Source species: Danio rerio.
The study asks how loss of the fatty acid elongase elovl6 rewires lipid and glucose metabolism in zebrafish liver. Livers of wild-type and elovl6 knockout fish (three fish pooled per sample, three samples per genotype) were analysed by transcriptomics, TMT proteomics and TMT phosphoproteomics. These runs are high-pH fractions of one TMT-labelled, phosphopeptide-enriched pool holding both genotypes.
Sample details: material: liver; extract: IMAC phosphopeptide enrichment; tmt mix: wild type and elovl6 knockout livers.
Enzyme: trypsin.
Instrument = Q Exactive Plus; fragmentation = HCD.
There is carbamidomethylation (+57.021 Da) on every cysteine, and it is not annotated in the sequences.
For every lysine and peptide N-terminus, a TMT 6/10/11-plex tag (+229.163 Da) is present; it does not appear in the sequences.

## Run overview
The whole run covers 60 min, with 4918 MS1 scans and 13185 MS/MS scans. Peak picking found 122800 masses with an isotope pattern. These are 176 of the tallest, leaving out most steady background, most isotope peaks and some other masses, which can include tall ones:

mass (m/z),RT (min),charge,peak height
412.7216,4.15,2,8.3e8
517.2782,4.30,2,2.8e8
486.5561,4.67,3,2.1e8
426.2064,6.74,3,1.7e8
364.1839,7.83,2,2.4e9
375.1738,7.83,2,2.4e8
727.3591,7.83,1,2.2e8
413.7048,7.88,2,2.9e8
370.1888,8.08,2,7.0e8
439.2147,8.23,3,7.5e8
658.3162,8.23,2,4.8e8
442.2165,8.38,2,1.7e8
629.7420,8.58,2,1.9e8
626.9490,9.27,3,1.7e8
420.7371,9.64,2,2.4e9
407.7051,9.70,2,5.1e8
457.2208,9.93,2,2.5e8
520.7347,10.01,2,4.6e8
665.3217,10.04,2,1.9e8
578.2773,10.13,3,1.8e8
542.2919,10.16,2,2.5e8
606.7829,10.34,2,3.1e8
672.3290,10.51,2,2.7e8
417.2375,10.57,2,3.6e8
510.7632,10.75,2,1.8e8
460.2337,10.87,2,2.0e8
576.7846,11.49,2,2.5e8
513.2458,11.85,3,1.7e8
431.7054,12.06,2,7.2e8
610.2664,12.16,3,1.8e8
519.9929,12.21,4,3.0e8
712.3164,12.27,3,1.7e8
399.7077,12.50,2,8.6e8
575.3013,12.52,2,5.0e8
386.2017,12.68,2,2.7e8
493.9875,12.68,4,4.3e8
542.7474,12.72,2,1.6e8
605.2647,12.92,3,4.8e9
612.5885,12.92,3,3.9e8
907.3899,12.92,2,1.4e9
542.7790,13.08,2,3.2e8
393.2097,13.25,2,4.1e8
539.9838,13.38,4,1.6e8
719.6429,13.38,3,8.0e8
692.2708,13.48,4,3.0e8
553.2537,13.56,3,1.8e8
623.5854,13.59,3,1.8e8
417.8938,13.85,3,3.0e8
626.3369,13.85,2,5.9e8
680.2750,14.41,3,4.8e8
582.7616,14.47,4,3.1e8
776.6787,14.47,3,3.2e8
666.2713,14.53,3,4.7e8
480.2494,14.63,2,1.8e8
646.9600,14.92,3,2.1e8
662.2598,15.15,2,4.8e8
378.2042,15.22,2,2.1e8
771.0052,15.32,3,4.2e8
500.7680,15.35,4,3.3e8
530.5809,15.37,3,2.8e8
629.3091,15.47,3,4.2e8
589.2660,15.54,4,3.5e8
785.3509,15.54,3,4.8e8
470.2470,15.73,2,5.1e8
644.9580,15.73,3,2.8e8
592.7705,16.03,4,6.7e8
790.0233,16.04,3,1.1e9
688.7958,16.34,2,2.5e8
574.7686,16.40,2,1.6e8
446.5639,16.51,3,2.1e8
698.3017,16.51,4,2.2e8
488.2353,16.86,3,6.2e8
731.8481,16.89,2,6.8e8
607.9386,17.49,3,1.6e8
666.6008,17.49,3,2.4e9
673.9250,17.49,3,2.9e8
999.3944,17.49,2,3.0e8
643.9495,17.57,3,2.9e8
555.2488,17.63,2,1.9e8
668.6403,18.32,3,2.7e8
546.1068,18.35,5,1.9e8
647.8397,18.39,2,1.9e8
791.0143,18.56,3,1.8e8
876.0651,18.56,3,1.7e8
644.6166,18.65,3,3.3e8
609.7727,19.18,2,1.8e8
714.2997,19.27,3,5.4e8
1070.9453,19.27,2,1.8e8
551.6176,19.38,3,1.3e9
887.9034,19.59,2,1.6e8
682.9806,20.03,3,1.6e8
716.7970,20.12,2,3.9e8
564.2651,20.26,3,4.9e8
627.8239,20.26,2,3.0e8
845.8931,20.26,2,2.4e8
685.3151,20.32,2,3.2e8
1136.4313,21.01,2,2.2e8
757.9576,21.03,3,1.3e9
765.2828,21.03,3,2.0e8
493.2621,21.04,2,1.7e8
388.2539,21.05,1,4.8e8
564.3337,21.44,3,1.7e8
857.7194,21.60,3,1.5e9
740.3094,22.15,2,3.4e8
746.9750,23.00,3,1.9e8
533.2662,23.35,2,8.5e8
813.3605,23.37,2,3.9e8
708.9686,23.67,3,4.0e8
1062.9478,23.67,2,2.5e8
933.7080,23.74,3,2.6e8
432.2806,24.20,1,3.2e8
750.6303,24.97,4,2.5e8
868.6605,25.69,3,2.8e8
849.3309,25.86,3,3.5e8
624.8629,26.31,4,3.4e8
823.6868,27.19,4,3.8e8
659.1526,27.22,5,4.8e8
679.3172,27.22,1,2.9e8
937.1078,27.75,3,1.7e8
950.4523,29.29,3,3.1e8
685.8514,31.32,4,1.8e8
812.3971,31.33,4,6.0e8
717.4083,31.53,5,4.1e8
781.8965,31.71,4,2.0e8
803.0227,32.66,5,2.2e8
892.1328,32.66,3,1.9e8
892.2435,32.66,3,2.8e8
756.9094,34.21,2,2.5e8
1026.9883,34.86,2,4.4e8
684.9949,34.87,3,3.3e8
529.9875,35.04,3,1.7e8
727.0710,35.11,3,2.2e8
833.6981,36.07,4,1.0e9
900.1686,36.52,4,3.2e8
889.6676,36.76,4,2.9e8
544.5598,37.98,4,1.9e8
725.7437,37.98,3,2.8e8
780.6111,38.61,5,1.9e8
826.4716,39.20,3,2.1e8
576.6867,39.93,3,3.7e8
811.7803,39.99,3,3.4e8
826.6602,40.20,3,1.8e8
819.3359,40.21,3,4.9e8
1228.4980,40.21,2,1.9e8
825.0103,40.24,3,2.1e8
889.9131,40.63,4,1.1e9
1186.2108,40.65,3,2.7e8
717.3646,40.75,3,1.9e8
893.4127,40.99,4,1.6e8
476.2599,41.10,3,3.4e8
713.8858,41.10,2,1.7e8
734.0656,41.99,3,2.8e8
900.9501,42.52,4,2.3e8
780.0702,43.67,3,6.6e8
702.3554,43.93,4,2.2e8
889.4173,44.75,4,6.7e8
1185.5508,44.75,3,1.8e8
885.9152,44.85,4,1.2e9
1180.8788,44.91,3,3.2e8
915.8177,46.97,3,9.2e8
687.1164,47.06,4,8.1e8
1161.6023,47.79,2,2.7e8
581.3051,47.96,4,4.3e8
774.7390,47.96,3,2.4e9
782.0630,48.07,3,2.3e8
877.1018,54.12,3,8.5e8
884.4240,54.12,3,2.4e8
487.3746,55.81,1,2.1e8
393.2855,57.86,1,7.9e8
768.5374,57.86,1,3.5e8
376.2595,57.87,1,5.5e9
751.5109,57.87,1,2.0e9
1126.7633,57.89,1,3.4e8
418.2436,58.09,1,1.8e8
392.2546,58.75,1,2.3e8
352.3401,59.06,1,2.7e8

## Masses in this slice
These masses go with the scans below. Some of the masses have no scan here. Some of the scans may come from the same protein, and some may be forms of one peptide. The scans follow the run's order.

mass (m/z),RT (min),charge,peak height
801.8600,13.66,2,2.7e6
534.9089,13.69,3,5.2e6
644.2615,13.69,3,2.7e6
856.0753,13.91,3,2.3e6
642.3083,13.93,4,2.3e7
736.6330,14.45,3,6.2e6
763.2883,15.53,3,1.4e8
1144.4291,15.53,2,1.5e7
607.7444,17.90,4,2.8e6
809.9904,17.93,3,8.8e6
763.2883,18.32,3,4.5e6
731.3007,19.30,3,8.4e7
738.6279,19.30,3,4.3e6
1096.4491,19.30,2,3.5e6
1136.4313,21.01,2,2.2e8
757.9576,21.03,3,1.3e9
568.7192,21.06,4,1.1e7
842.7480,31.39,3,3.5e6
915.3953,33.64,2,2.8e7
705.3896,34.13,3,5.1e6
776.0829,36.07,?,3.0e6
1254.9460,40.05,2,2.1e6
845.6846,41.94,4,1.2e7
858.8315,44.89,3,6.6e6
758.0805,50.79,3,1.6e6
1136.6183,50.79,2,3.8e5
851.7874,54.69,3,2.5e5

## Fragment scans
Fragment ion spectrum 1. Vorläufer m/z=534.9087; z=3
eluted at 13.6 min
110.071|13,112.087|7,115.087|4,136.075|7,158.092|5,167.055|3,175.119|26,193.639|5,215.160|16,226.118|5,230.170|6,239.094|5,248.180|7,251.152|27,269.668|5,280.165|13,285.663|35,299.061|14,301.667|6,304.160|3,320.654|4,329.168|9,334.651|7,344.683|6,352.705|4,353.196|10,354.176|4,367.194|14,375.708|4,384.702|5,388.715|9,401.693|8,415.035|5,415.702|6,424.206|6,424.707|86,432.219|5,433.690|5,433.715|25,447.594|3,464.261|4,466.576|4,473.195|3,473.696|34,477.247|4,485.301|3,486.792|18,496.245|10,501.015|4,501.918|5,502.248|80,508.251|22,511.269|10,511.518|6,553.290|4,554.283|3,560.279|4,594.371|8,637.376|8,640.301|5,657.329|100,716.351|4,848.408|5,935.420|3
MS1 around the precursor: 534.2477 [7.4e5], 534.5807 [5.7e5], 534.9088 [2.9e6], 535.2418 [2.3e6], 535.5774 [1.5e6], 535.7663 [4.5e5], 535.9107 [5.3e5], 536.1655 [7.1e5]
Peak labels: y(1) = 175.119; y(2) = 304.160; y(3) = 432.219; y(4) = 560.279; y(5) = 657.329; y(5)^2 = 329.168; y(7) = 935.420; b(1)^2 = 193.639; b(2)^2 = 251.152; b(3)^2 = 334.651; b(5)^2 = 473.696; y(1)-17 = 158.092; y(5)-17^2 = 320.654; b(3)-98^2 = 285.663; b(4)-98^2 = 367.194; b(5)-98 = 848.408; b(5)-98^2 = 424.707; a(3) = 640.301; precursor-98^3 = 502.248; int(PQ) = 226.118; int(PQQ) = 354.176; immonium R-17 = 112.087; immonium Y = 136.075; cleaved tag = 230.170
Top candidate: RDS(+79.97)YDPQQER - 99%
Source protein: 1-phosphatidylinositol 4,5-bisphosphate phosphodiesterase gamma (meak7, Q1LWV8)

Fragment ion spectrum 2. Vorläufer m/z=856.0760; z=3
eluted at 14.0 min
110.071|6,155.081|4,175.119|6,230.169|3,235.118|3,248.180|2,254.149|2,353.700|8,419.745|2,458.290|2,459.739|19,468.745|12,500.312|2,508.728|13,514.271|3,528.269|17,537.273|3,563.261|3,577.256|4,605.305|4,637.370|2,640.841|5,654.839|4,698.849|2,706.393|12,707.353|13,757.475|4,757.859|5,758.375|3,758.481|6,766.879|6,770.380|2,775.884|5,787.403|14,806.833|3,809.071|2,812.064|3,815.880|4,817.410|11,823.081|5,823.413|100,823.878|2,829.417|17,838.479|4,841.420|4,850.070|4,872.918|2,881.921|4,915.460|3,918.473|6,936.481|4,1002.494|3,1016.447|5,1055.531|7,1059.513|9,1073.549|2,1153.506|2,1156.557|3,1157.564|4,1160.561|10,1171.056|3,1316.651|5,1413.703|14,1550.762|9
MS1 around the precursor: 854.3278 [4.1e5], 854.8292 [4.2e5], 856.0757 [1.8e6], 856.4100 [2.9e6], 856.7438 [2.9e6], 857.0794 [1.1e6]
Peak labels: y(1) = 175.119; y(7) = 787.403; y(8) = 915.460; y(9) = 1002.494; y(10) = 1059.513; y(11) = 1160.561; y(13) = 1316.651; y(14) = 1413.703; y(14)^2 = 707.353; y(15) = 1550.762; y(15)^2 = 775.884; y(17)^2 = 881.921; b(2) = 500.312; b(3) = 637.370; b(6) = 1016.447; b(6)^2 = 508.728; b(7) = 1153.506; b(7)^2 = 577.256; y(7)-17 = 770.380; y(14)-17^2 = 698.849; y(15)-18^2 = 766.879; y(17)-18^2 = 872.918; b(4)-98 = 706.393; b(4)-98^2 = 353.700; b(6)-98 = 918.473; b(6)-98^2 = 459.739; b(7)-98 = 1055.531; b(7)-98^2 = 528.269; b(9)-98^2 = 605.305; b(10)-98^2 = 654.839; b(14)-98^2 = 841.420; precursor-98^3 = 823.413; precursor-18^3 = 850.070; int(PG) = 155.081; int(HP) = 235.118; int(PGV) = 254.149; immonium H = 110.071; cleaved tag = 230.169
Top candidate: NRHS(+79.97)PDHPGVTGSQPNSNSLR - 99%
Source protein: Mediator of RNA polymerase II transcription subunit 19-A (med19a, Q08C81)

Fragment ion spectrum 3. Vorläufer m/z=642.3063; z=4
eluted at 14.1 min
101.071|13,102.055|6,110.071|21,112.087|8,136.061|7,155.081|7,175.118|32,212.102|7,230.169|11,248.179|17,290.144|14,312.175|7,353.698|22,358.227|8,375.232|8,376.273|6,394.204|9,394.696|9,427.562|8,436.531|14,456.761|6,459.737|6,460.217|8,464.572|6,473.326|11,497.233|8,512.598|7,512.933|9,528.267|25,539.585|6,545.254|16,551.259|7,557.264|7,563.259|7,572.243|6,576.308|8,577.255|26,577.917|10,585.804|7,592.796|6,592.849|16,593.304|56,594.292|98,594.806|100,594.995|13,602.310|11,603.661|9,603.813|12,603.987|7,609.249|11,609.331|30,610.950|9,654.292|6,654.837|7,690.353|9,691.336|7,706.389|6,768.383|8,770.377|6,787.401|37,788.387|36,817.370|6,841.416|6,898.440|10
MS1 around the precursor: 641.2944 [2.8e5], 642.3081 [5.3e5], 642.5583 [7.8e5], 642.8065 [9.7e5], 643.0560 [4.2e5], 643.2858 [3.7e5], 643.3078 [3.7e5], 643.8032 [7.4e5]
The same neutral mass as scan 2, in a different charge state and at about the same time. Shared peaks include that scan's b(7)^2, y(1) and y(7).
Peak labels: y(1) = 175.118; y(3) = 375.232; y(5) = 576.308; y(6) = 690.353; y(7) = 787.401; y(7)^2 = 394.204; b(7)^2 = 577.255; b(9)^2 = 654.292; b(9)^3 = 436.531; b(13)^3 = 551.259; y(7)-17 = 770.377; y(8)-17 = 898.440; b(4)-98 = 706.389; b(4)-98^2 = 353.698; b(6)-98^2 = 459.737; b(7)-98^2 = 528.267; b(10)-98^2 = 654.837; b(13)-18^2 = 817.370; b(14)-98^2 = 841.416; immonium Q = 101.071; immonium H = 110.071; immonium R-17 = 112.087; cleaved tag = 230.169
Top candidate: NRHS(+79.97)PDHPGVTGSQPNSNSLR - 99%
Source protein: Mediator of RNA polymerase II transcription subunit 19-A (med19a, Q08C81)

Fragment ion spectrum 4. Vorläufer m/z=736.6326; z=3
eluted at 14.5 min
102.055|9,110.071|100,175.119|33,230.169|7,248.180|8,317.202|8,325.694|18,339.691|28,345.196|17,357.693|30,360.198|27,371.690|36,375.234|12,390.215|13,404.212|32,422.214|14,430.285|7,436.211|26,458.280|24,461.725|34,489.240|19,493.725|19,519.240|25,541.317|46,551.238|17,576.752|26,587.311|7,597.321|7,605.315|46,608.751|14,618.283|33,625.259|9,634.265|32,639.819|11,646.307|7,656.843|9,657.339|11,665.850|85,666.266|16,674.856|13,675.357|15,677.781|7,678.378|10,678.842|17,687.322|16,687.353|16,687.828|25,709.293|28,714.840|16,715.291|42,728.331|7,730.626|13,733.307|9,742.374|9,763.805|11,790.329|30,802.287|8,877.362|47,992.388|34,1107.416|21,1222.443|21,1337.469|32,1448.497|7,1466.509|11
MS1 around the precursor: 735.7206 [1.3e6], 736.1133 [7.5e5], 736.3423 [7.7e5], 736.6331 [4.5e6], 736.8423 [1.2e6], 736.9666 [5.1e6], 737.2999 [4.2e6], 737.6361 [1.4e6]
Peak labels: y(1) = 175.119; y(3) = 360.198; y(4) = 489.240; y(5) = 618.283; y(6) = 733.307; y(7) = 790.329; y(8) = 877.362; y(9) = 992.388; y(10) = 1107.416; y(11) = 1222.443; y(12) = 1337.469; y(13) = 1466.509; y(14)^2 = 802.287; b(1) = 345.196; b(2) = 458.280; b(3) = 605.315; b(4) = 742.374; b(4)^2 = 371.690; b(5)^2 = 436.211; b(6)^2 = 493.725; b(7)^2 = 551.238; b(8)^2 = 608.751; b(9)^2 = 666.266; y(13)-18 = 1448.497; b(3)-64 = 541.317; b(4)-64 = 678.378; a(1) = 317.202; a(2) = 430.285; precursor-18^3 = 730.626; immonium E = 102.055; immonium H = 110.071; cleaved tag = 230.169
Top candidate: DLM(+15.99)HEDDDDSGDEEGQR - 99%
Source protein: NSFL1 cofactor p47 (nsfl1c, Q5U3U1)

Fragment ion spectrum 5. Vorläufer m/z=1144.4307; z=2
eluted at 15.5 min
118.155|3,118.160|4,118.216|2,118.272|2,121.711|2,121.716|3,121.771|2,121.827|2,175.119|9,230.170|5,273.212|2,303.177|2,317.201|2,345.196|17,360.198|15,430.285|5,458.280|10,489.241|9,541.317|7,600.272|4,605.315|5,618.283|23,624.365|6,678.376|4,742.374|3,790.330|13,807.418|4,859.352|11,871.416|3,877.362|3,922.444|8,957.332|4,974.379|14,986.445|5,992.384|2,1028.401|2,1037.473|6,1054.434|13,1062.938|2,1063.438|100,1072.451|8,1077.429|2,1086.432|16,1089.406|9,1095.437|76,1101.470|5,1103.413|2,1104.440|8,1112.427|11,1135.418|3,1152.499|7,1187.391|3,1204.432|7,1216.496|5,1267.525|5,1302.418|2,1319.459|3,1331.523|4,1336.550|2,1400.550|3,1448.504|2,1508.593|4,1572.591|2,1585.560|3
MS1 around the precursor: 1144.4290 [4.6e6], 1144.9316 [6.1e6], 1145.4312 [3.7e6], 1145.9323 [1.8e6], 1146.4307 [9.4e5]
Relative to scan 4, the neutral mass is about 79.97 Da heavier. Shared peaks include that scan's b(2), b(3), b(4), y(1), y(3), y(4), y(5) and y(7). Shifted by that mass: scan 4's y(8) to 957.332, y(10) to 1187.391, y(11) to 1302.418.
Peak labels: y(1) = 175.119; y(2) = 303.177; y(3) = 360.198; y(4) = 489.241; y(5) = 618.283; y(7) = 790.330; y(8) = 957.332; y(10) = 1187.391; y(11) = 1302.418; b(1) = 345.196; b(2) = 458.280; b(3) = 605.315; b(4) = 742.374; b(5) = 871.416; b(6) = 986.445; b(7) = 1101.470; b(8) = 1216.496; b(9) = 1331.523; y(5)-18 = 600.272; y(8)-98 = 859.352; y(9)-98 = 974.379; y(10)-98 = 1089.406; y(11)-98 = 1204.432; y(12)-98 = 1319.459; y(13)-98 = 1448.504; y(14)-98 = 1585.560; b(3)-64 = 541.317; b(4)-64 = 678.376; b(5)-64 = 807.418; b(6)-64 = 922.444; b(7)-64 = 1037.473; b(8)-64 = 1152.499; b(9)-64 = 1267.525; b(10)-98 = 1400.550; b(12)-98 = 1572.591; a(1) = 317.201; a(2) = 430.285; precursor-98^2 = 1095.437; precursor-64^2 = 1112.427; precursor-18^2 = 1135.418; cleaved tag = 230.170
Top candidate: DLM(+15.99)HEDDDDS(+79.97)GDEEGQR - 99%
Source protein: NSFL1 cofactor p47 (nsfl1c, Q5U3U1)

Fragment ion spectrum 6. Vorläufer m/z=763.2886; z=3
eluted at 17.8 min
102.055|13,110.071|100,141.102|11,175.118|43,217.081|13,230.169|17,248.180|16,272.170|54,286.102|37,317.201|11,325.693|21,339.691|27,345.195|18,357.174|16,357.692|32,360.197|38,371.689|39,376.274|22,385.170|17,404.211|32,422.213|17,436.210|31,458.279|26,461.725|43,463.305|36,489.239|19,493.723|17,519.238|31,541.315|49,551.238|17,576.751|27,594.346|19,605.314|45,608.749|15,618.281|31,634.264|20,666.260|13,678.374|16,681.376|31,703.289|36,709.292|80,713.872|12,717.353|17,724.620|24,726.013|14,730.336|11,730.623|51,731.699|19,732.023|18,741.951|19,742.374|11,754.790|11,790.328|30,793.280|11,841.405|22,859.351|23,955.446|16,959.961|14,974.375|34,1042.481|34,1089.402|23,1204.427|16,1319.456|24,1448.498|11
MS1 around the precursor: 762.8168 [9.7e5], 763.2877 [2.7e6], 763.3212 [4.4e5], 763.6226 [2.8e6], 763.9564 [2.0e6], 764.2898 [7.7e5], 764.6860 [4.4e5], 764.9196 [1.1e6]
The same neutral mass as scan 5, in a different charge state, but 2 min later. The peaks in common include that scan's b(2), b(3), b(4), y(1), y(3), y(4), y(5) and y(7).
Peak labels: y(1) = 175.118; y(3) = 360.197; y(4) = 489.239; y(5) = 618.281; y(7) = 790.328; b(1) = 345.195; b(2) = 458.279; b(3) = 605.314; b(4) = 742.374; b(4)^2 = 371.689; b(5)^2 = 436.210; b(6)^2 = 493.723; b(7)^2 = 551.238; b(8)^2 = 608.749; b(9)^2 = 666.260; y(8)-98 = 859.351; y(9)-98 = 974.375; y(10)-98 = 1089.402; y(11)-98 = 1204.427; y(12)-98 = 1319.456; y(13)-98 = 1448.498; y(14)-98^2 = 793.280; b(3)-64 = 541.315; b(4)-64 = 678.374; a(1) = 317.201; precursor-98^3 = 730.623; precursor-64^3 = 741.951; immonium E = 102.055; immonium H = 110.071; cleaved tag = 230.169
Top candidate: DLM(+15.99)HEDDDDS(+79.97)GDEEGQR - 99%
Source protein: NSFL1 cofactor p47 (nsfl1c, Q5U3U1)

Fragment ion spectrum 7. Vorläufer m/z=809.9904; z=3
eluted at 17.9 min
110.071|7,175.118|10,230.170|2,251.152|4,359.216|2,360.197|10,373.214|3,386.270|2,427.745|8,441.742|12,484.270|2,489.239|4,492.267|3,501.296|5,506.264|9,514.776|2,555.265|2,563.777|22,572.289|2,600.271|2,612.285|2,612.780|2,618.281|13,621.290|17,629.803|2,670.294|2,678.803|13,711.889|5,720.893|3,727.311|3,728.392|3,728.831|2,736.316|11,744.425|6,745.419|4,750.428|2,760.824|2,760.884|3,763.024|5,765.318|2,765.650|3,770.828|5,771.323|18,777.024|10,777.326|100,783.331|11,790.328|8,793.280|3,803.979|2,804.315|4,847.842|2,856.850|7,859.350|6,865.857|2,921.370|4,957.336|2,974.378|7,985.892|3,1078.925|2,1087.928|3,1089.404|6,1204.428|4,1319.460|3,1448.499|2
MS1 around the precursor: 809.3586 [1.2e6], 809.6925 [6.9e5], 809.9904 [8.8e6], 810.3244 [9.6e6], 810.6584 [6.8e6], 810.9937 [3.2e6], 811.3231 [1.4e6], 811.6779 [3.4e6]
Relative to scan 5, this peptide measures about 140.10 Da heavier. Recurring here: scan 5's y(1), y(3), y(4), y(5), y(7) and y(8). Shifted by that mass: scan 5's b(3) to 745.419 (b(4) here).
Peak labels: y(1) = 175.118; y(3) = 360.197; y(4) = 489.239; y(5) = 618.281; y(7) = 790.328; y(8) = 957.336; b(1) = 386.270; b(2) = 501.296; b(2)^2 = 251.152; b(4) = 745.419; b(4)^2 = 373.214; b(5)^2 = 441.742; b(6)^2 = 506.264; b(7)^2 = 563.777; b(8)^2 = 621.290; b(9)^2 = 678.803; b(10)^2 = 736.316; y(5)-18 = 600.271; y(8)-98 = 859.350; y(9)-98 = 974.378; y(10)-98 = 1089.404; y(11)-98 = 1204.428; y(12)-98 = 1319.460; y(13)-98 = 1448.499; y(14)-98^2 = 793.280; b(2)-17 = 484.270; b(4)-17 = 728.392; b(7)-17^2 = 555.265; b(8)-18^2 = 612.285; b(8)-17^2 = 612.780; b(9)-17^2 = 670.294; b(10)-18^2 = 727.311; b(11)-98^2 = 770.828; b(13)-98^2 = 856.850; b(14)-98^2 = 921.370; b(15)-98^2 = 985.892; precursor-98^3 = 777.326; precursor-18^3 = 803.979; precursor-17^3 = 804.315; immonium H = 110.071; cleaved tag = 230.170
Top candidate: RDLMHEDDDDS(+79.97)GDEEGQR - 99%
Source protein: NSFL1 cofactor p47 (nsfl1c, Q5U3U1)

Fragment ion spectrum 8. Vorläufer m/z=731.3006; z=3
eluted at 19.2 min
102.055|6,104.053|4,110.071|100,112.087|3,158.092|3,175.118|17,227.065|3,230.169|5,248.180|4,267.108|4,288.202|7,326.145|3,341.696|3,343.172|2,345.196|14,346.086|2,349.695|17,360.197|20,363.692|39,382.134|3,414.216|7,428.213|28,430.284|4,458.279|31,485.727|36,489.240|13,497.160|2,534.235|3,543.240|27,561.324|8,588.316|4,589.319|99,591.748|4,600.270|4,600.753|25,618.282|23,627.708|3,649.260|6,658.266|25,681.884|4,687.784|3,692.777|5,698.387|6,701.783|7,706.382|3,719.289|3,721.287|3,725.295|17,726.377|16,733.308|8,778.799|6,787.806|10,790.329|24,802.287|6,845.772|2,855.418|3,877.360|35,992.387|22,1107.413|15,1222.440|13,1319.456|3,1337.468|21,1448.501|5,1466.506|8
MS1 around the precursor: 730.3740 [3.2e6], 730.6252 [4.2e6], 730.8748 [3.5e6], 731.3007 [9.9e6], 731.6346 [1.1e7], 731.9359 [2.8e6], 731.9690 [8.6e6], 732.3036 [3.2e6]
Relative to scan 4, the neutral mass is about 16.00 Da lighter. The peaks in common include that scan's y(7), y(8), y(9), y(10), y(11), y(12), y(13) and y(14)^2. Shifted by that mass, divided by the ion's charge: scan 4's b(3) to 589.319, b(4) to 726.377, b(4)^2 to 363.692, b(5)^2 to 428.213, b(6)^2 to 485.727.
Peak labels: y(1) = 175.118; y(3) = 360.197; y(4) = 489.240; y(5) = 618.282; y(6) = 733.308; y(7) = 790.329; y(8) = 877.360; y(9) = 992.387; y(10) = 1107.413; y(11) = 1222.440; y(12) = 1337.468; y(13) = 1466.506; y(14)^2 = 802.287; b(1) = 345.196; b(2) = 458.279; b(3) = 589.319; b(4) = 726.377; b(4)^2 = 363.692; b(5) = 855.418; b(5)^2 = 428.213; b(6)^2 = 485.727; b(7)^2 = 543.240; b(8)^2 = 600.753; b(9)^2 = 658.266; b(10)^2 = 701.783; b(12)^2 = 787.806; y(1)-17 = 158.092; y(3)-17 = 343.172; y(5)-18 = 600.270; y(12)-18 = 1319.456; y(13)-18 = 1448.501; b(7)-18^2 = 534.235; b(8)-18^2 = 591.748; b(9)-18^2 = 649.260; b(10)-18^2 = 692.777; b(11)-18^2 = 721.287; b(12)-18^2 = 778.799; a(2) = 430.284; a(3) = 561.324; a(4) = 698.387; precursor-18^3 = 725.295; int(HE) = 267.108; int(DDD) = 346.086; int(HED) = 382.134; int(HEDD) = 497.160; immonium E = 102.055; immonium M = 104.053; immonium H = 110.071; immonium R-17 = 112.087; cleaved tag = 230.169
Top candidate: DLMHEDDDDSGDEEGQR - 99%
Source protein: NSFL1 cofactor p47 (nsfl1c, Q5U3U1)

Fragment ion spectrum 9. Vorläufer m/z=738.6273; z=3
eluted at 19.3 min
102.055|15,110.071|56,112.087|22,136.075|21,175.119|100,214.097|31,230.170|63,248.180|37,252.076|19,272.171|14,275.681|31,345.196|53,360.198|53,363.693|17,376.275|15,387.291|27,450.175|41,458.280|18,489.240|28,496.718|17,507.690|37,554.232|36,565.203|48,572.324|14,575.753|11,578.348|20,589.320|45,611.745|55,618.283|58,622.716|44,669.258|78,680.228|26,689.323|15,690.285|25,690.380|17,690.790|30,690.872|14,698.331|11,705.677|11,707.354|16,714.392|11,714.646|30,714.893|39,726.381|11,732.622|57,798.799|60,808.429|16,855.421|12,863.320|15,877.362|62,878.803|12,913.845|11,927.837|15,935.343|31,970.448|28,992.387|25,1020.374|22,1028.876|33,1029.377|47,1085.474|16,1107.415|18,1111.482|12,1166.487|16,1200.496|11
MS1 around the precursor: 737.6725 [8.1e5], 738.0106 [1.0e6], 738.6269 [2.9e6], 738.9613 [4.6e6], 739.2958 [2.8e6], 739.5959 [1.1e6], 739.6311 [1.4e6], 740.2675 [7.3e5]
Relative to scan 8, the neutral mass is about 21.98 Da heavier. Recurring here: scan 8's b(4), b(4)^2, b(5), y(1), y(3), y(4), y(5) and y(8). Moved by the same mass, divided by the ion's charge: that scan's b(9)^2 to 669.258, b(12)^2 to 798.799.
Peak labels: y(1) = 175.119; y(3) = 360.198; y(4) = 489.240; y(5) = 618.283; y(8) = 877.362; y(9)^2 = 507.690; y(10)^2 = 565.203; y(11)^2 = 622.716; y(12)^2 = 680.228; y(15)^2 = 878.803; y(16)^2 = 935.343; b(1) = 345.196; b(2) = 458.280; b(3) = 589.320; b(4) = 726.381; b(4)^2 = 363.693; b(5) = 855.421; b(6) = 970.448; b(7) = 1085.474; b(8) = 1200.496; b(9)^2 = 669.258; b(12)^2 = 798.799; b(13)^2 = 863.320; b(14)^2 = 927.837; b(16)^2 = 1020.374; precursor-18^3 = 732.622; immonium E = 102.055; immonium H = 110.071; immonium R-17 = 112.087; cleaved tag = 230.170
Top candidate: DLMHEDDDDSGDEEGQR with a sodium ion in place of a proton (+21.982 Da); the site is not settled - 90%
Source protein: NSFL1 cofactor p47 (nsfl1c, Q5U3U1)

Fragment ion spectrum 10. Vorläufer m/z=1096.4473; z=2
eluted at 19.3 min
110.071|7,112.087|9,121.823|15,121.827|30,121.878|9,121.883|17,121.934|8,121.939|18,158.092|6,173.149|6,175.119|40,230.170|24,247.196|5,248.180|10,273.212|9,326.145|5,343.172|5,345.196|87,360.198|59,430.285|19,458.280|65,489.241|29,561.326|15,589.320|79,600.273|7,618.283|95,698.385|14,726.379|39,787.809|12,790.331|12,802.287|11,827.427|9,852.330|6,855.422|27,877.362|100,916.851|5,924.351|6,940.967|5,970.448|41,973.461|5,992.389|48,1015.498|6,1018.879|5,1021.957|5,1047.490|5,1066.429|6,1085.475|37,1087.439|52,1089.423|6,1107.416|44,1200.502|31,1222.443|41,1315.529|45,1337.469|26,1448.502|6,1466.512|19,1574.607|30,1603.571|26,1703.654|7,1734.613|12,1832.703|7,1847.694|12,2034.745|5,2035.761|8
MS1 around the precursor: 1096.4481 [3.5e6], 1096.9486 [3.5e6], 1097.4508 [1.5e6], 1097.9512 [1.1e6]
Same neutral mass as scan 8, at another charge and at about the same time. The peaks in common include scan 8's y(7), y(8), y(9), y(10), y(11), y(12), y(13) and y(14)^2.
Peak labels: y(1) = 175.119; y(3) = 360.198; y(4) = 489.241; y(5) = 618.283; y(7) = 790.331; y(8) = 877.362; y(9) = 992.389; y(10) = 1107.416; y(11) = 1222.443; y(12) = 1337.469; y(13) = 1466.512; y(14) = 1603.571; y(14)^2 = 802.287; y(15) = 1734.613; y(16) = 1847.694; y(16)^2 = 924.351; b(1) = 345.196; b(2) = 458.280; b(3) = 589.320; b(4) = 726.379; b(5) = 855.422; b(6) = 970.448; b(7) = 1085.475; b(8) = 1200.502; b(9) = 1315.529; b(12) = 1574.607; b(12)^2 = 787.809; b(13) = 1703.654; b(13)^2 = 852.330; b(14) = 1832.703; b(14)^2 = 916.851; y(1)-17 = 158.092; y(3)-17 = 343.172; y(5)-18 = 600.273; y(13)-18 = 1448.502; a(2) = 430.285; a(3) = 561.326; a(4) = 698.385; a(5) = 827.427; precursor-18^2 = 1087.439; immonium H = 110.071; immonium R-17 = 112.087; cleaved tag = 230.170
Top candidate: DLMHEDDDDSGDEEGQR - 99%
Source protein: NSFL1 cofactor p47 (nsfl1c, Q5U3U1)

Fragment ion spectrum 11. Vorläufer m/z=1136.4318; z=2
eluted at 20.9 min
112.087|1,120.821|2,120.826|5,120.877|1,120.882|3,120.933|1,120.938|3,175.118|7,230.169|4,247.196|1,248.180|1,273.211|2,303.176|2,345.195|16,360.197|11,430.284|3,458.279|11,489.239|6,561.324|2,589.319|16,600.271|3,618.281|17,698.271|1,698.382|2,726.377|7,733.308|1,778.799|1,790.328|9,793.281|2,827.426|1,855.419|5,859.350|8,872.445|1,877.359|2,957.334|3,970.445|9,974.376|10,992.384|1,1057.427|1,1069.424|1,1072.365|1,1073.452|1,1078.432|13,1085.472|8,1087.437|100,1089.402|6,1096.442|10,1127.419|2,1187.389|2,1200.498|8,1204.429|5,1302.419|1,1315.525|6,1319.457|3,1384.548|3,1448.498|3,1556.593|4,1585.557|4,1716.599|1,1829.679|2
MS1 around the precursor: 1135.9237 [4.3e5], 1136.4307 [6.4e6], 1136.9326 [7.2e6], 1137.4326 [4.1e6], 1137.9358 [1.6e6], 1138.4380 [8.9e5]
Relative to scan 6, this peptide measures about 15.99 Da lighter. Recurring here: that scan's b(1), b(2), y(1), y(3), y(4), y(5) and y(7). Shifted by that mass: that scan's b(3) to 589.319, b(4) to 726.377.
Peak labels: y(1) = 175.118; y(2) = 303.176; y(3) = 360.197; y(4) = 489.239; y(5) = 618.281; y(6) = 733.308; y(7) = 790.328; y(8) = 957.334; y(10) = 1187.389; b(1) = 345.195; b(2) = 458.279; b(3) = 589.319; b(4) = 726.377; b(5) = 855.419; b(6) = 970.445; b(7) = 1085.472; b(8) = 1200.498; b(9) = 1315.525; y(5)-18 = 600.271; y(8)-98 = 859.350; y(9)-98 = 974.376; y(10)-98 = 1089.402; y(11)-98 = 1204.429; y(12)-98 = 1319.457; y(13)-98 = 1448.498; y(14)-98 = 1585.557; y(14)-98^2 = 793.281; y(15)-98 = 1716.599; y(16)-98 = 1829.679; b(10)-98 = 1384.548; b(12)-98 = 1556.593; b(12)-98^2 = 778.799; a(2) = 430.284; a(3) = 561.324; a(4) = 698.382; a(5) = 827.426; precursor-98^2 = 1087.437; precursor-18^2 = 1127.419; immonium R-17 = 112.087; cleaved tag = 230.169
Top candidate: DLMHEDDDDS(+79.97)GDEEGQR - 99%
Source protein: NSFL1 cofactor p47 (nsfl1c, Q5U3U1)

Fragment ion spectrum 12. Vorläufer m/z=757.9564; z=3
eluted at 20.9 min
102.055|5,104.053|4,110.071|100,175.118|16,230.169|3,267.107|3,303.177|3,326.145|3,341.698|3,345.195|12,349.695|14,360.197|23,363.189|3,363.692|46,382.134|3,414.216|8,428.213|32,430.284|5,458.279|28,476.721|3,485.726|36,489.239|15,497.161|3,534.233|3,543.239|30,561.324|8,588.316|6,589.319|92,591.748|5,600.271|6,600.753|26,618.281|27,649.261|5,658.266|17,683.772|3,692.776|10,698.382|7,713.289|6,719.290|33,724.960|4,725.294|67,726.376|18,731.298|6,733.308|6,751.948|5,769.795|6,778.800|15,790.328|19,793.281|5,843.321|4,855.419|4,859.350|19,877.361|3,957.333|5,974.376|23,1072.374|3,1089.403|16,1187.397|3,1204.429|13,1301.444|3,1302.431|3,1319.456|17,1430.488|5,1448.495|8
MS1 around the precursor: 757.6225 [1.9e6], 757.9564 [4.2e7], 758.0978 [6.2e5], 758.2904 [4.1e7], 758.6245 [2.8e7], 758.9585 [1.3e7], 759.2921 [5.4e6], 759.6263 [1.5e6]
The same neutral mass as scan 11, in a different charge state and at about the same time. Shared peaks include scan 11's y(1), y(2), y(3), y(4), y(5), y(6), y(7) and y(8).
Peak labels: y(1) = 175.118; y(2) = 303.177; y(3) = 360.197; y(4) = 489.239; y(5) = 618.281; y(6) = 733.308; y(7) = 790.328; y(8) = 957.333; b(1) = 345.195; b(2) = 458.279; b(3) = 589.319; b(4) = 726.376; b(4)^2 = 363.692; b(5) = 855.419; b(5)^2 = 428.213; b(6)^2 = 485.726; b(7)^2 = 543.239; b(8)^2 = 600.753; b(9)^2 = 658.266; y(5)-18 = 600.271; y(8)-98 = 859.350; y(9)-98 = 974.376; y(10)-98 = 1089.403; y(11)-98 = 1204.429; y(12)-98 = 1319.456; y(13)-98 = 1448.495; y(14)-98^2 = 793.281; b(6)-18^2 = 476.721; b(7)-18^2 = 534.233; b(8)-18^2 = 591.748; b(9)-18^2 = 649.261; b(10)-98^2 = 692.776; b(12)-98^2 = 778.800; b(13)-98^2 = 843.321; a(2) = 430.284; a(3) = 561.324; a(4) = 698.382; precursor-98^3 = 725.294; precursor-18^3 = 751.948; int(HE) = 267.107; int(HED) = 382.134; int(HEDD) = 497.161; immonium E = 102.055; immonium M = 104.053; immonium H = 110.071; cleaved tag = 230.169
Top candidate: DLMHEDDDDS(+79.97)GDEEGQR - 99%
Source protein: NSFL1 cofactor p47 (nsfl1c, Q5U3U1)

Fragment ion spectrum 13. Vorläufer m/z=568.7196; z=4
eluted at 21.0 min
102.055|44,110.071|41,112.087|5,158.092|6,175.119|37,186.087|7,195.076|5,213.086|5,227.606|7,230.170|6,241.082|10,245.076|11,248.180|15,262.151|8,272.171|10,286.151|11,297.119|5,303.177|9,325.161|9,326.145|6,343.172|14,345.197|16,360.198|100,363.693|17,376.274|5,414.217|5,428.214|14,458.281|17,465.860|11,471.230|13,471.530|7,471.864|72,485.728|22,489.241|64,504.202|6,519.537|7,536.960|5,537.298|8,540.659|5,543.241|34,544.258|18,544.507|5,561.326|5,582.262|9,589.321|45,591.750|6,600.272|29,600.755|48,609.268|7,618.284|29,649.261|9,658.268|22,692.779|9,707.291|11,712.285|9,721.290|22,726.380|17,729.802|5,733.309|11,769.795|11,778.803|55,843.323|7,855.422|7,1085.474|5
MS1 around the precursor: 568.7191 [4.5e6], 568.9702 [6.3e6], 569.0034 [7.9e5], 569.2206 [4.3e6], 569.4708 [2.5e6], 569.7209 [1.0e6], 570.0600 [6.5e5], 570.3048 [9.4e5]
Same neutral mass as scan 11, at another charge and at about the same time. Recurring here: scan 11's b(5), b(7), y(1), y(2), y(3), y(4), y(5) and y(6).
Peak labels: y(1) = 175.119; y(2) = 303.177; y(3) = 360.198; y(4) = 489.241; y(5) = 618.284; y(6) = 733.309; b(1) = 345.197; b(2) = 458.281; b(3) = 589.321; b(4) = 726.380; b(4)^2 = 363.693; b(5) = 855.422; b(5)^2 = 428.214; b(6)^2 = 485.728; b(7) = 1085.474; b(7)^2 = 543.241; b(8)^2 = 600.755; b(9)^2 = 658.268; y(1)-17 = 158.092; y(2)-17 = 286.151; y(3)-17 = 343.172; y(4)-18 = 471.230; y(5)-18 = 600.272; b(8)-18^2 = 591.750; b(9)-18^2 = 649.261; b(10)-98^2 = 692.779; b(11)-98^2 = 721.290; b(12)-98^2 = 778.803; b(13)-98^2 = 843.323; a(3) = 561.326; int(GQ) = 186.087; int(ED) = 245.076; immonium E = 102.055; immonium H = 110.071; immonium R-17 = 112.087; cleaved tag = 230.170
Top candidate: DLMHEDDDDS(+79.97)GDEEGQR - 99%
Source protein: NSFL1 cofactor p47 (nsfl1c, Q5U3U1)

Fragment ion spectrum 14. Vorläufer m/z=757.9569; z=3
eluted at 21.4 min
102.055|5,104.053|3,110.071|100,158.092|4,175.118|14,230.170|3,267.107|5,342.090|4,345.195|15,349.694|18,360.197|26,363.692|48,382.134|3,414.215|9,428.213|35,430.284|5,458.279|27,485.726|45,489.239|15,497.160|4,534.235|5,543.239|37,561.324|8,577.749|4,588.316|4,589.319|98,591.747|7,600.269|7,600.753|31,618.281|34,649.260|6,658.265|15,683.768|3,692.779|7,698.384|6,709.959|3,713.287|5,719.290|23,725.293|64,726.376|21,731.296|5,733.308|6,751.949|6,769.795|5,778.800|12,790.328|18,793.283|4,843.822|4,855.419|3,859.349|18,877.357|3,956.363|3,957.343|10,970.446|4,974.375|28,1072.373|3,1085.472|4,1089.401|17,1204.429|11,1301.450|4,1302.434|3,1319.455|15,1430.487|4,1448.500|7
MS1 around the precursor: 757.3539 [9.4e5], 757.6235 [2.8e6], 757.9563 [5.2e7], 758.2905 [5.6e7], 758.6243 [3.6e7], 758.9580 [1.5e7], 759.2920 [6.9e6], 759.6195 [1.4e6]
Same neutral mass as scan 11, in a different charge state. The peaks in common include scan 11's b(6), b(7), y(1), y(3), y(4), y(5), y(6) and y(7).
Peak labels: y(1) = 175.118; y(3) = 360.197; y(4) = 489.239; y(5) = 618.281; y(6) = 733.308; y(7) = 790.328; b(1) = 345.195; b(2) = 458.279; b(3) = 589.319; b(4) = 726.376; b(4)^2 = 363.692; b(5) = 855.419; b(5)^2 = 428.213; b(6) = 970.446; b(6)^2 = 485.726; b(7) = 1085.472; b(7)^2 = 543.239; b(8)^2 = 600.753; b(9)^2 = 658.265; y(1)-17 = 158.092; y(5)-18 = 600.269; y(8)-98 = 859.349; y(9)-98 = 974.375; y(10)-98 = 1089.401; y(11)-98 = 1204.429; y(12)-98 = 1319.455; y(13)-98 = 1448.500; y(14)-98^2 = 793.283; b(7)-18^2 = 534.235; b(8)-18^2 = 591.747; b(9)-18^2 = 649.260; b(10)-98^2 = 692.779; b(12)-98^2 = 778.800; a(2) = 430.284; a(3) = 561.324; a(4) = 698.384; precursor-98^3 = 725.293; precursor-18^3 = 751.949; int(HE) = 267.107; int(HED) = 382.134; int(HEDD) = 497.160; immonium E = 102.055; immonium M = 104.053; immonium H = 110.071; cleaved tag = 230.170
Top candidate: DLMHEDDDDS(+79.97)GDEEGQR - 99%
Source protein: NSFL1 cofactor p47 (nsfl1c, Q5U3U1)

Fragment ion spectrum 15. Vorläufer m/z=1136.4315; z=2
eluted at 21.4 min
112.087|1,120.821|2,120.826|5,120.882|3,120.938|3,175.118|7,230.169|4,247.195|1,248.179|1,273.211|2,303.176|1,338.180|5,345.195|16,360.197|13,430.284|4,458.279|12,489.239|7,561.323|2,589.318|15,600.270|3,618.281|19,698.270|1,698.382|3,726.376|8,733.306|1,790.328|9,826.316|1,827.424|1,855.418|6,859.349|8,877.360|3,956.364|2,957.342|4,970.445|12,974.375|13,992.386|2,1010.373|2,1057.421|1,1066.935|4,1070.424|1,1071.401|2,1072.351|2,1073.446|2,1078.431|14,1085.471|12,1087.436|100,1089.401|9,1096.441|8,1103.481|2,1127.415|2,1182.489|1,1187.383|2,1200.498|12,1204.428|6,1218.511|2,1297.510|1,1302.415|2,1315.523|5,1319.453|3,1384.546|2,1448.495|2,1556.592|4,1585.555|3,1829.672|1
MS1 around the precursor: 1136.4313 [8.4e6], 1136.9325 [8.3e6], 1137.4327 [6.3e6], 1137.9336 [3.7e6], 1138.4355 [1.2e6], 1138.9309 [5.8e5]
Same neutral mass as scan 14, at another charge and at about the same time. The peaks in common include that scan's b(6), b(7), y(1), y(3), y(4), y(5), y(6) and y(7).
Peak labels: y(1) = 175.118; y(2) = 303.176; y(3) = 360.197; y(4) = 489.239; y(5) = 618.281; y(6) = 733.306; y(7) = 790.328; y(9) = 1072.351; y(10) = 1187.383; y(11) = 1302.415; b(1) = 345.195; b(2) = 458.279; b(3) = 589.318; b(4) = 726.376; b(5) = 855.418; b(6) = 970.445; b(7) = 1085.471; b(8) = 1200.498; b(9) = 1315.523; y(5)-18 = 600.270; y(8)-98 = 859.349; y(9)-98 = 974.375; y(10)-98 = 1089.401; y(11)-98 = 1204.428; y(12)-98 = 1319.453; y(13)-98 = 1448.495; y(14)-98 = 1585.555; y(16)-98 = 1829.672; b(8)-18 = 1182.489; b(9)-18 = 1297.510; b(10)-98 = 1384.546; b(12)-98 = 1556.592; a(2) = 430.284; a(3) = 561.323; a(4) = 698.382; a(5) = 827.424; precursor-98^2 = 1087.436; precursor-18^2 = 1127.415; immonium R-17 = 112.087; cleaved tag = 230.169
Top candidate: DLMHEDDDDS(+79.97)GDEEGQR - 99%
Source protein: NSFL1 cofactor p47 (nsfl1c, Q5U3U1)

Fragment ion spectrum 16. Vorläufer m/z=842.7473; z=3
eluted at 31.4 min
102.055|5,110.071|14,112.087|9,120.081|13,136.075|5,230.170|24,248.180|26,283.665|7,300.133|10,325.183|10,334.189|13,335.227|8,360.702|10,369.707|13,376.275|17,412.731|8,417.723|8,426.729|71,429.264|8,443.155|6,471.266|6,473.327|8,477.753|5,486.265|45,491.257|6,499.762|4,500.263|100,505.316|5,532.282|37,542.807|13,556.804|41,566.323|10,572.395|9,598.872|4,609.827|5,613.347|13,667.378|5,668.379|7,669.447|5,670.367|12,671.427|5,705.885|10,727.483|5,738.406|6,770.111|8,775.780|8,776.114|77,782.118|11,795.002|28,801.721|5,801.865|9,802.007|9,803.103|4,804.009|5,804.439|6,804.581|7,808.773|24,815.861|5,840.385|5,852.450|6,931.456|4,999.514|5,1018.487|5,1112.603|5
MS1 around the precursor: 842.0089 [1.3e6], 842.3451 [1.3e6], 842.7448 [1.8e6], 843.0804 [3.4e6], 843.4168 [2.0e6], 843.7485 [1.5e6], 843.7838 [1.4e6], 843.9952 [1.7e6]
Peak labels: no assignments
Top candidate: unknown

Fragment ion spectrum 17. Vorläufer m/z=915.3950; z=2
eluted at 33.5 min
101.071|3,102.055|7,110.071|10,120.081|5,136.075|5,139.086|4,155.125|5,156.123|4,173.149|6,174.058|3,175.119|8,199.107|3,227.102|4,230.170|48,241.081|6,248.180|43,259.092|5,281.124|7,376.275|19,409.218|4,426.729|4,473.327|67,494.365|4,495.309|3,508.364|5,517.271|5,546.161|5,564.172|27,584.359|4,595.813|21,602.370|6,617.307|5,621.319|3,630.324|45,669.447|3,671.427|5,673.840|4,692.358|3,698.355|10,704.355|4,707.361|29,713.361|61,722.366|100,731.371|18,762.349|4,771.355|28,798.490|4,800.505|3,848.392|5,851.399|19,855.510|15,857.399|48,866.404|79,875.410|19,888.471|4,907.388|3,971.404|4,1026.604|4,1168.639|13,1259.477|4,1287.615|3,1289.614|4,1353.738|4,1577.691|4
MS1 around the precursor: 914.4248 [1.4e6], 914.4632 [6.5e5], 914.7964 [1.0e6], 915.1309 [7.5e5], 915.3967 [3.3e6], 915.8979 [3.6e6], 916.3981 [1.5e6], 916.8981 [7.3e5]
Peak labels: no assignments
Top candidate: unidentified

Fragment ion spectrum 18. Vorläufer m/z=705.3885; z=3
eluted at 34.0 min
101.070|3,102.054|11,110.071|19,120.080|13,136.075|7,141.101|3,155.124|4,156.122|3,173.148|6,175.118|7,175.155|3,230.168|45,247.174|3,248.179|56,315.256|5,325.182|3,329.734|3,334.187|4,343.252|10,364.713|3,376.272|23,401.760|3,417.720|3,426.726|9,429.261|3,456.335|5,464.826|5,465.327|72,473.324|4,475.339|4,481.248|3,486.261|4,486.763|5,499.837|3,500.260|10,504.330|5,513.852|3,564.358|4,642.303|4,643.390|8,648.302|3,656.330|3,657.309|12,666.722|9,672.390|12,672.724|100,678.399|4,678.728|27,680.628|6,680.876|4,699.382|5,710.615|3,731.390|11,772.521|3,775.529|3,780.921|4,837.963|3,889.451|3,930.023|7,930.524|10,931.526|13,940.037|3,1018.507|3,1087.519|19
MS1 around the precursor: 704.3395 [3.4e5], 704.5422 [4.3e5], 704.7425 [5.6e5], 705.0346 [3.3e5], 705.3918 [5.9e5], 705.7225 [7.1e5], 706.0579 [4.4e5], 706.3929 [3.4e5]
Peak labels: y(1) = 376.272; y(2) = 475.339; y(4)^2 = 465.327; b(1) = 343.252; b(2) = 456.335; b(4) = 731.390; b(6) = 889.451; b(7) = 1018.507; y(5)-98^2 = 499.837; y(6)-98^2 = 564.358; y(8)-98^2 = 643.390; y(10)-98^2 = 780.921; b(8)-98 = 1087.519; a(1) = 315.256; precursor-98^3 = 672.724; precursor-18^3 = 699.382; immonium E = 102.054; cleaved tag = 230.168
Top candidate: LLCDGTES(+79.97)PKVK - 99%
Source protein: Zinc phosphodiesterase ELAC protein 2 (elac2, F1QHE2)

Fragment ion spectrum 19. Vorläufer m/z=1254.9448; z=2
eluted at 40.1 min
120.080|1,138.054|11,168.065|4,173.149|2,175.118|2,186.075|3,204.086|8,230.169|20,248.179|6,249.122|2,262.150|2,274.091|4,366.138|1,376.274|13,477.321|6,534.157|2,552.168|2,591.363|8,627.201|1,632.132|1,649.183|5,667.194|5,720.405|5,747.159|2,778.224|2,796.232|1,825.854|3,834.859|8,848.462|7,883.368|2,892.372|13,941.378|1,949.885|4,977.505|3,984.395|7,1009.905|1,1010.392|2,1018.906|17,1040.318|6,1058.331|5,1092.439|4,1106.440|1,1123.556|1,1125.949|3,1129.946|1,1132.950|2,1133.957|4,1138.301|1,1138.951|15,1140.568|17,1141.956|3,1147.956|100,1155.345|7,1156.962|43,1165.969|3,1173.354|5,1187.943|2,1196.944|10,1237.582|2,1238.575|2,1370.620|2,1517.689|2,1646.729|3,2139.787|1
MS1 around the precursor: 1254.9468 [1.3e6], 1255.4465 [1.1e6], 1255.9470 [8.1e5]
Peak labels: no assignments
Top candidate: no confident match

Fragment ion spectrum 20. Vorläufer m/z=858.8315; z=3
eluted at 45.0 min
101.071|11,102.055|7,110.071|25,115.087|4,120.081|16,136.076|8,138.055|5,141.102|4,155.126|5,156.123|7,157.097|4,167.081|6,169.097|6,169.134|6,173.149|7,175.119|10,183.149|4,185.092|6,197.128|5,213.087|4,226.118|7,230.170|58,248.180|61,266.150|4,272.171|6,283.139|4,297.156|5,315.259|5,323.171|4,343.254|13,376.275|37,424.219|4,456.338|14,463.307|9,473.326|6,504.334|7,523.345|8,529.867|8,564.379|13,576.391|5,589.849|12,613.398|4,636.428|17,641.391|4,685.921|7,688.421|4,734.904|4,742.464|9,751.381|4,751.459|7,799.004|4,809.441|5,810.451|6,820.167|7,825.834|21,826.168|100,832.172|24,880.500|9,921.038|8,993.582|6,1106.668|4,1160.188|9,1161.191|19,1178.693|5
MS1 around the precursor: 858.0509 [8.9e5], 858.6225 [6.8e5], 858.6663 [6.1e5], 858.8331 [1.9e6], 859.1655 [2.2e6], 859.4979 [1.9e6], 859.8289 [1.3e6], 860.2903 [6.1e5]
Peak labels: y(1) = 376.275; y(2) = 523.345; y(3) = 636.428; y(4) = 751.459; y(5) = 880.500; y(6) = 993.582; y(7) = 1106.668; b(3)^2 = 529.867; b(6)^2 = 734.904; b(4)-98^2 = 564.379; b(6)-98^2 = 685.921; b(7)-98^2 = 742.464; b(8)-98^2 = 799.004; b(10)-98^2 = 921.038; precursor-98^3 = 826.168; immonium E = 102.055; immonium F = 120.081; cleaved tag = 230.170
Top candidate: KKNS(+79.97)NELIEDLFK - 99%
Source protein: NSFL1 cofactor p47 (nsfl1c, Q5U3U1)

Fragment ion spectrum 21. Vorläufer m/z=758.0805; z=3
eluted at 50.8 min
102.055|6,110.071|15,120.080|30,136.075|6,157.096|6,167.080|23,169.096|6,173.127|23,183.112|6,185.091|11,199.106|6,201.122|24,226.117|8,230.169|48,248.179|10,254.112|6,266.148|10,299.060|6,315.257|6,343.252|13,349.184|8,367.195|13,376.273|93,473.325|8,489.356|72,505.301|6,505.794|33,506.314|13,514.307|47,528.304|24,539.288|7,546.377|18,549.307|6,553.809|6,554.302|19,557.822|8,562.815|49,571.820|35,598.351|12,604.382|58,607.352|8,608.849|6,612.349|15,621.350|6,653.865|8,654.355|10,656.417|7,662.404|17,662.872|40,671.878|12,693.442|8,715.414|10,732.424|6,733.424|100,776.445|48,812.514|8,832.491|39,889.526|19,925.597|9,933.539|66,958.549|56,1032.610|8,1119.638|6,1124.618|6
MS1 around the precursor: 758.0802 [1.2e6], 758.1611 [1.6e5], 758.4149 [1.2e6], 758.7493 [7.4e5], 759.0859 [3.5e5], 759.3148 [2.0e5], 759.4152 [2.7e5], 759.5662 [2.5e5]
Peak labels: y(1) = 376.273; y(2) = 489.356; y(3) = 604.382; y(4) = 733.424; y(5) = 832.491; y(6) = 933.539; y(7) = 1032.610; y(8) = 1119.638; y(9)^2 = 608.849; b(1) = 343.252; b(2) = 506.314; b(4) = 662.404; b(5) = 776.445; b(6) = 889.526; y(4)-18 = 715.414; b(7)-98 = 958.549; a(1) = 315.257; int(VG) = 157.096; int(PS-18) = 167.080; int(VT-28) = 173.127; int(VT-18) = 183.112; int(PS) = 185.091; int(VT) = 201.122; immonium E = 102.055; immonium Y = 136.075; cleaved tag = 230.169
Top candidate: LYVGNLS(+79.97)PSVTVEDLK - 99%
Source protein: Insulin-like growth factor 2 mRNA-binding protein 2a (igf2bp2a, A0A0B4J1B0)

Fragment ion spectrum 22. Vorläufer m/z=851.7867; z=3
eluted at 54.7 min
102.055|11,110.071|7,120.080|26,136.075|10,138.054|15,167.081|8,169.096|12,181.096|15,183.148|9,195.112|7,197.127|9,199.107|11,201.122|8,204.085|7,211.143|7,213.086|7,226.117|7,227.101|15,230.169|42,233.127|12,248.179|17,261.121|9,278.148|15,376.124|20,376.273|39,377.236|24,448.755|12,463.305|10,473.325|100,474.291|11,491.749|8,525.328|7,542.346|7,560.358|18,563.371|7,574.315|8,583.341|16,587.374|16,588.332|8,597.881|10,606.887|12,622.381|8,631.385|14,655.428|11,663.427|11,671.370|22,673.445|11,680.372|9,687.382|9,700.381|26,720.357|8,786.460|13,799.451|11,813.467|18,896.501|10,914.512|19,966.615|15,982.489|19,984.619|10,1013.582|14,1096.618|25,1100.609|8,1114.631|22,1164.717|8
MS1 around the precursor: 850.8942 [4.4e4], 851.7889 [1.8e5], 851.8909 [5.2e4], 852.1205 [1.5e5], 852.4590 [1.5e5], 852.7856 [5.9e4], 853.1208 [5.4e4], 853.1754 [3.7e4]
Peak labels: y(1) = 376.273; y(2) = 473.325; y(3) = 560.358; y(4) = 673.445; y(10)^2 = 720.357; b(1) = 377.236; b(2) = 474.291; b(4) = 700.381; b(5) = 813.467; b(6) = 914.512; b(7) = 1013.582; b(8) = 1114.631; y(3)-18 = 542.346; y(4)-18 = 655.428; y(7)-98 = 966.615; y(8)-98^2 = 574.315; y(10)-98^2 = 671.370; b(6)-18 = 896.501; b(8)-18 = 1096.618; int(TP-18) = 181.096; int(PP) = 195.112; int(TP) = 199.107; int(TV) = 201.122; int(PE) = 227.101; int(PPT(+79.97)) = 376.124; immonium E = 102.055; immonium F = 120.080; cleaved tag = 230.169
Top candidate: FPPEITVTPPT(+79.97)PT(+79.97)LLSPK - 60%; else FPPEITVT(+79.97)PPT(+79.97)PTLLSPK - 35%
Too few site-determining ions to place the modification firmly.
Source protein: Calcineurin-binding protein cabin-1 isoform X1 (cabin1, A0A8M3B598)

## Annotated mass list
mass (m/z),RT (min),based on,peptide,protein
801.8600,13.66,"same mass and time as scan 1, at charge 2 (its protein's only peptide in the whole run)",RDS(+79.97)YDPQQER,meak7 (rests on one peptide)
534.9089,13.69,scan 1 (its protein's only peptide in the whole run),RDS(+79.97)YDPQQER,meak7 (rests on one peptide)
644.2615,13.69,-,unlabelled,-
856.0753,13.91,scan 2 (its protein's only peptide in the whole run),NRHS(+79.97)PDHPGVTGSQPNSNSLR,med19a (rests on one peptide)
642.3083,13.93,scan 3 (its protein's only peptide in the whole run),NRHS(+79.97)PDHPGVTGSQPNSNSLR,med19a (rests on one peptide)
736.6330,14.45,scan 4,DLM(+15.99)HEDDDDSGDEEGQR,nsfl1c
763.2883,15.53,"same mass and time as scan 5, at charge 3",DLM(+15.99)HEDDDDS(+79.97)GDEEGQR,nsfl1c
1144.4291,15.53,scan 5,DLM(+15.99)HEDDDDS(+79.97)GDEEGQR,nsfl1c
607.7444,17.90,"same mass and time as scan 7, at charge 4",RDLMHEDDDDS(+79.97)GDEEGQR,nsfl1c
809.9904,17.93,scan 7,RDLMHEDDDDS(+79.97)GDEEGQR,nsfl1c
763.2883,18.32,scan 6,DLM(+15.99)HEDDDDS(+79.97)GDEEGQR,nsfl1c
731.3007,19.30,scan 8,DLMHEDDDDSGDEEGQR,nsfl1c
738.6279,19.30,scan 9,DLMHEDDDDSGDEEGQR with a sodium ion in place of a proton (+21.982 Da); the site is not settled,nsfl1c
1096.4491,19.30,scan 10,DLMHEDDDDSGDEEGQR,nsfl1c
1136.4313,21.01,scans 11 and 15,DLMHEDDDDS(+79.97)GDEEGQR,nsfl1c
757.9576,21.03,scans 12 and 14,DLMHEDDDDS(+79.97)GDEEGQR,nsfl1c
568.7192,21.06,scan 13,DLMHEDDDDS(+79.97)GDEEGQR,nsfl1c
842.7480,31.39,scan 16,unlabelled,-
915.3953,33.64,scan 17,unlabelled,-
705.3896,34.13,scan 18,LLCDGTES(+79.97)PKVK,elac2
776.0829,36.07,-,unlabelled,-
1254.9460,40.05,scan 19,unlabelled,-
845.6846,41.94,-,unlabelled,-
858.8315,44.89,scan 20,KKNS(+79.97)NELIEDLFK,nsfl1c
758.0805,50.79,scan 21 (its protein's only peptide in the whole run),LYVGNLS(+79.97)PSVTVEDLK,igf2bp2a (rests on one peptide)
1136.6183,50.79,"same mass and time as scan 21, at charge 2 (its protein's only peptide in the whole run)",LYVGNLS(+79.97)PSVTVEDLK,igf2bp2a (rests on one peptide)
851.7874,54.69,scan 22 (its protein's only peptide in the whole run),FPPEITVTPPT(+79.97)PT(+79.97)LLSPK (site uncertain),cabin1 (rests on one peptide)

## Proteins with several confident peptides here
- Scans 4, 5, 6, 7, 8, 9, 10, 11, 12, 13, 14, 15 and 20: 3 peptides of NSFL1 cofactor p47 (nsfl1c, Q5U3U1). These scans cover residues 75-92 and 111-123 of its 372 residues.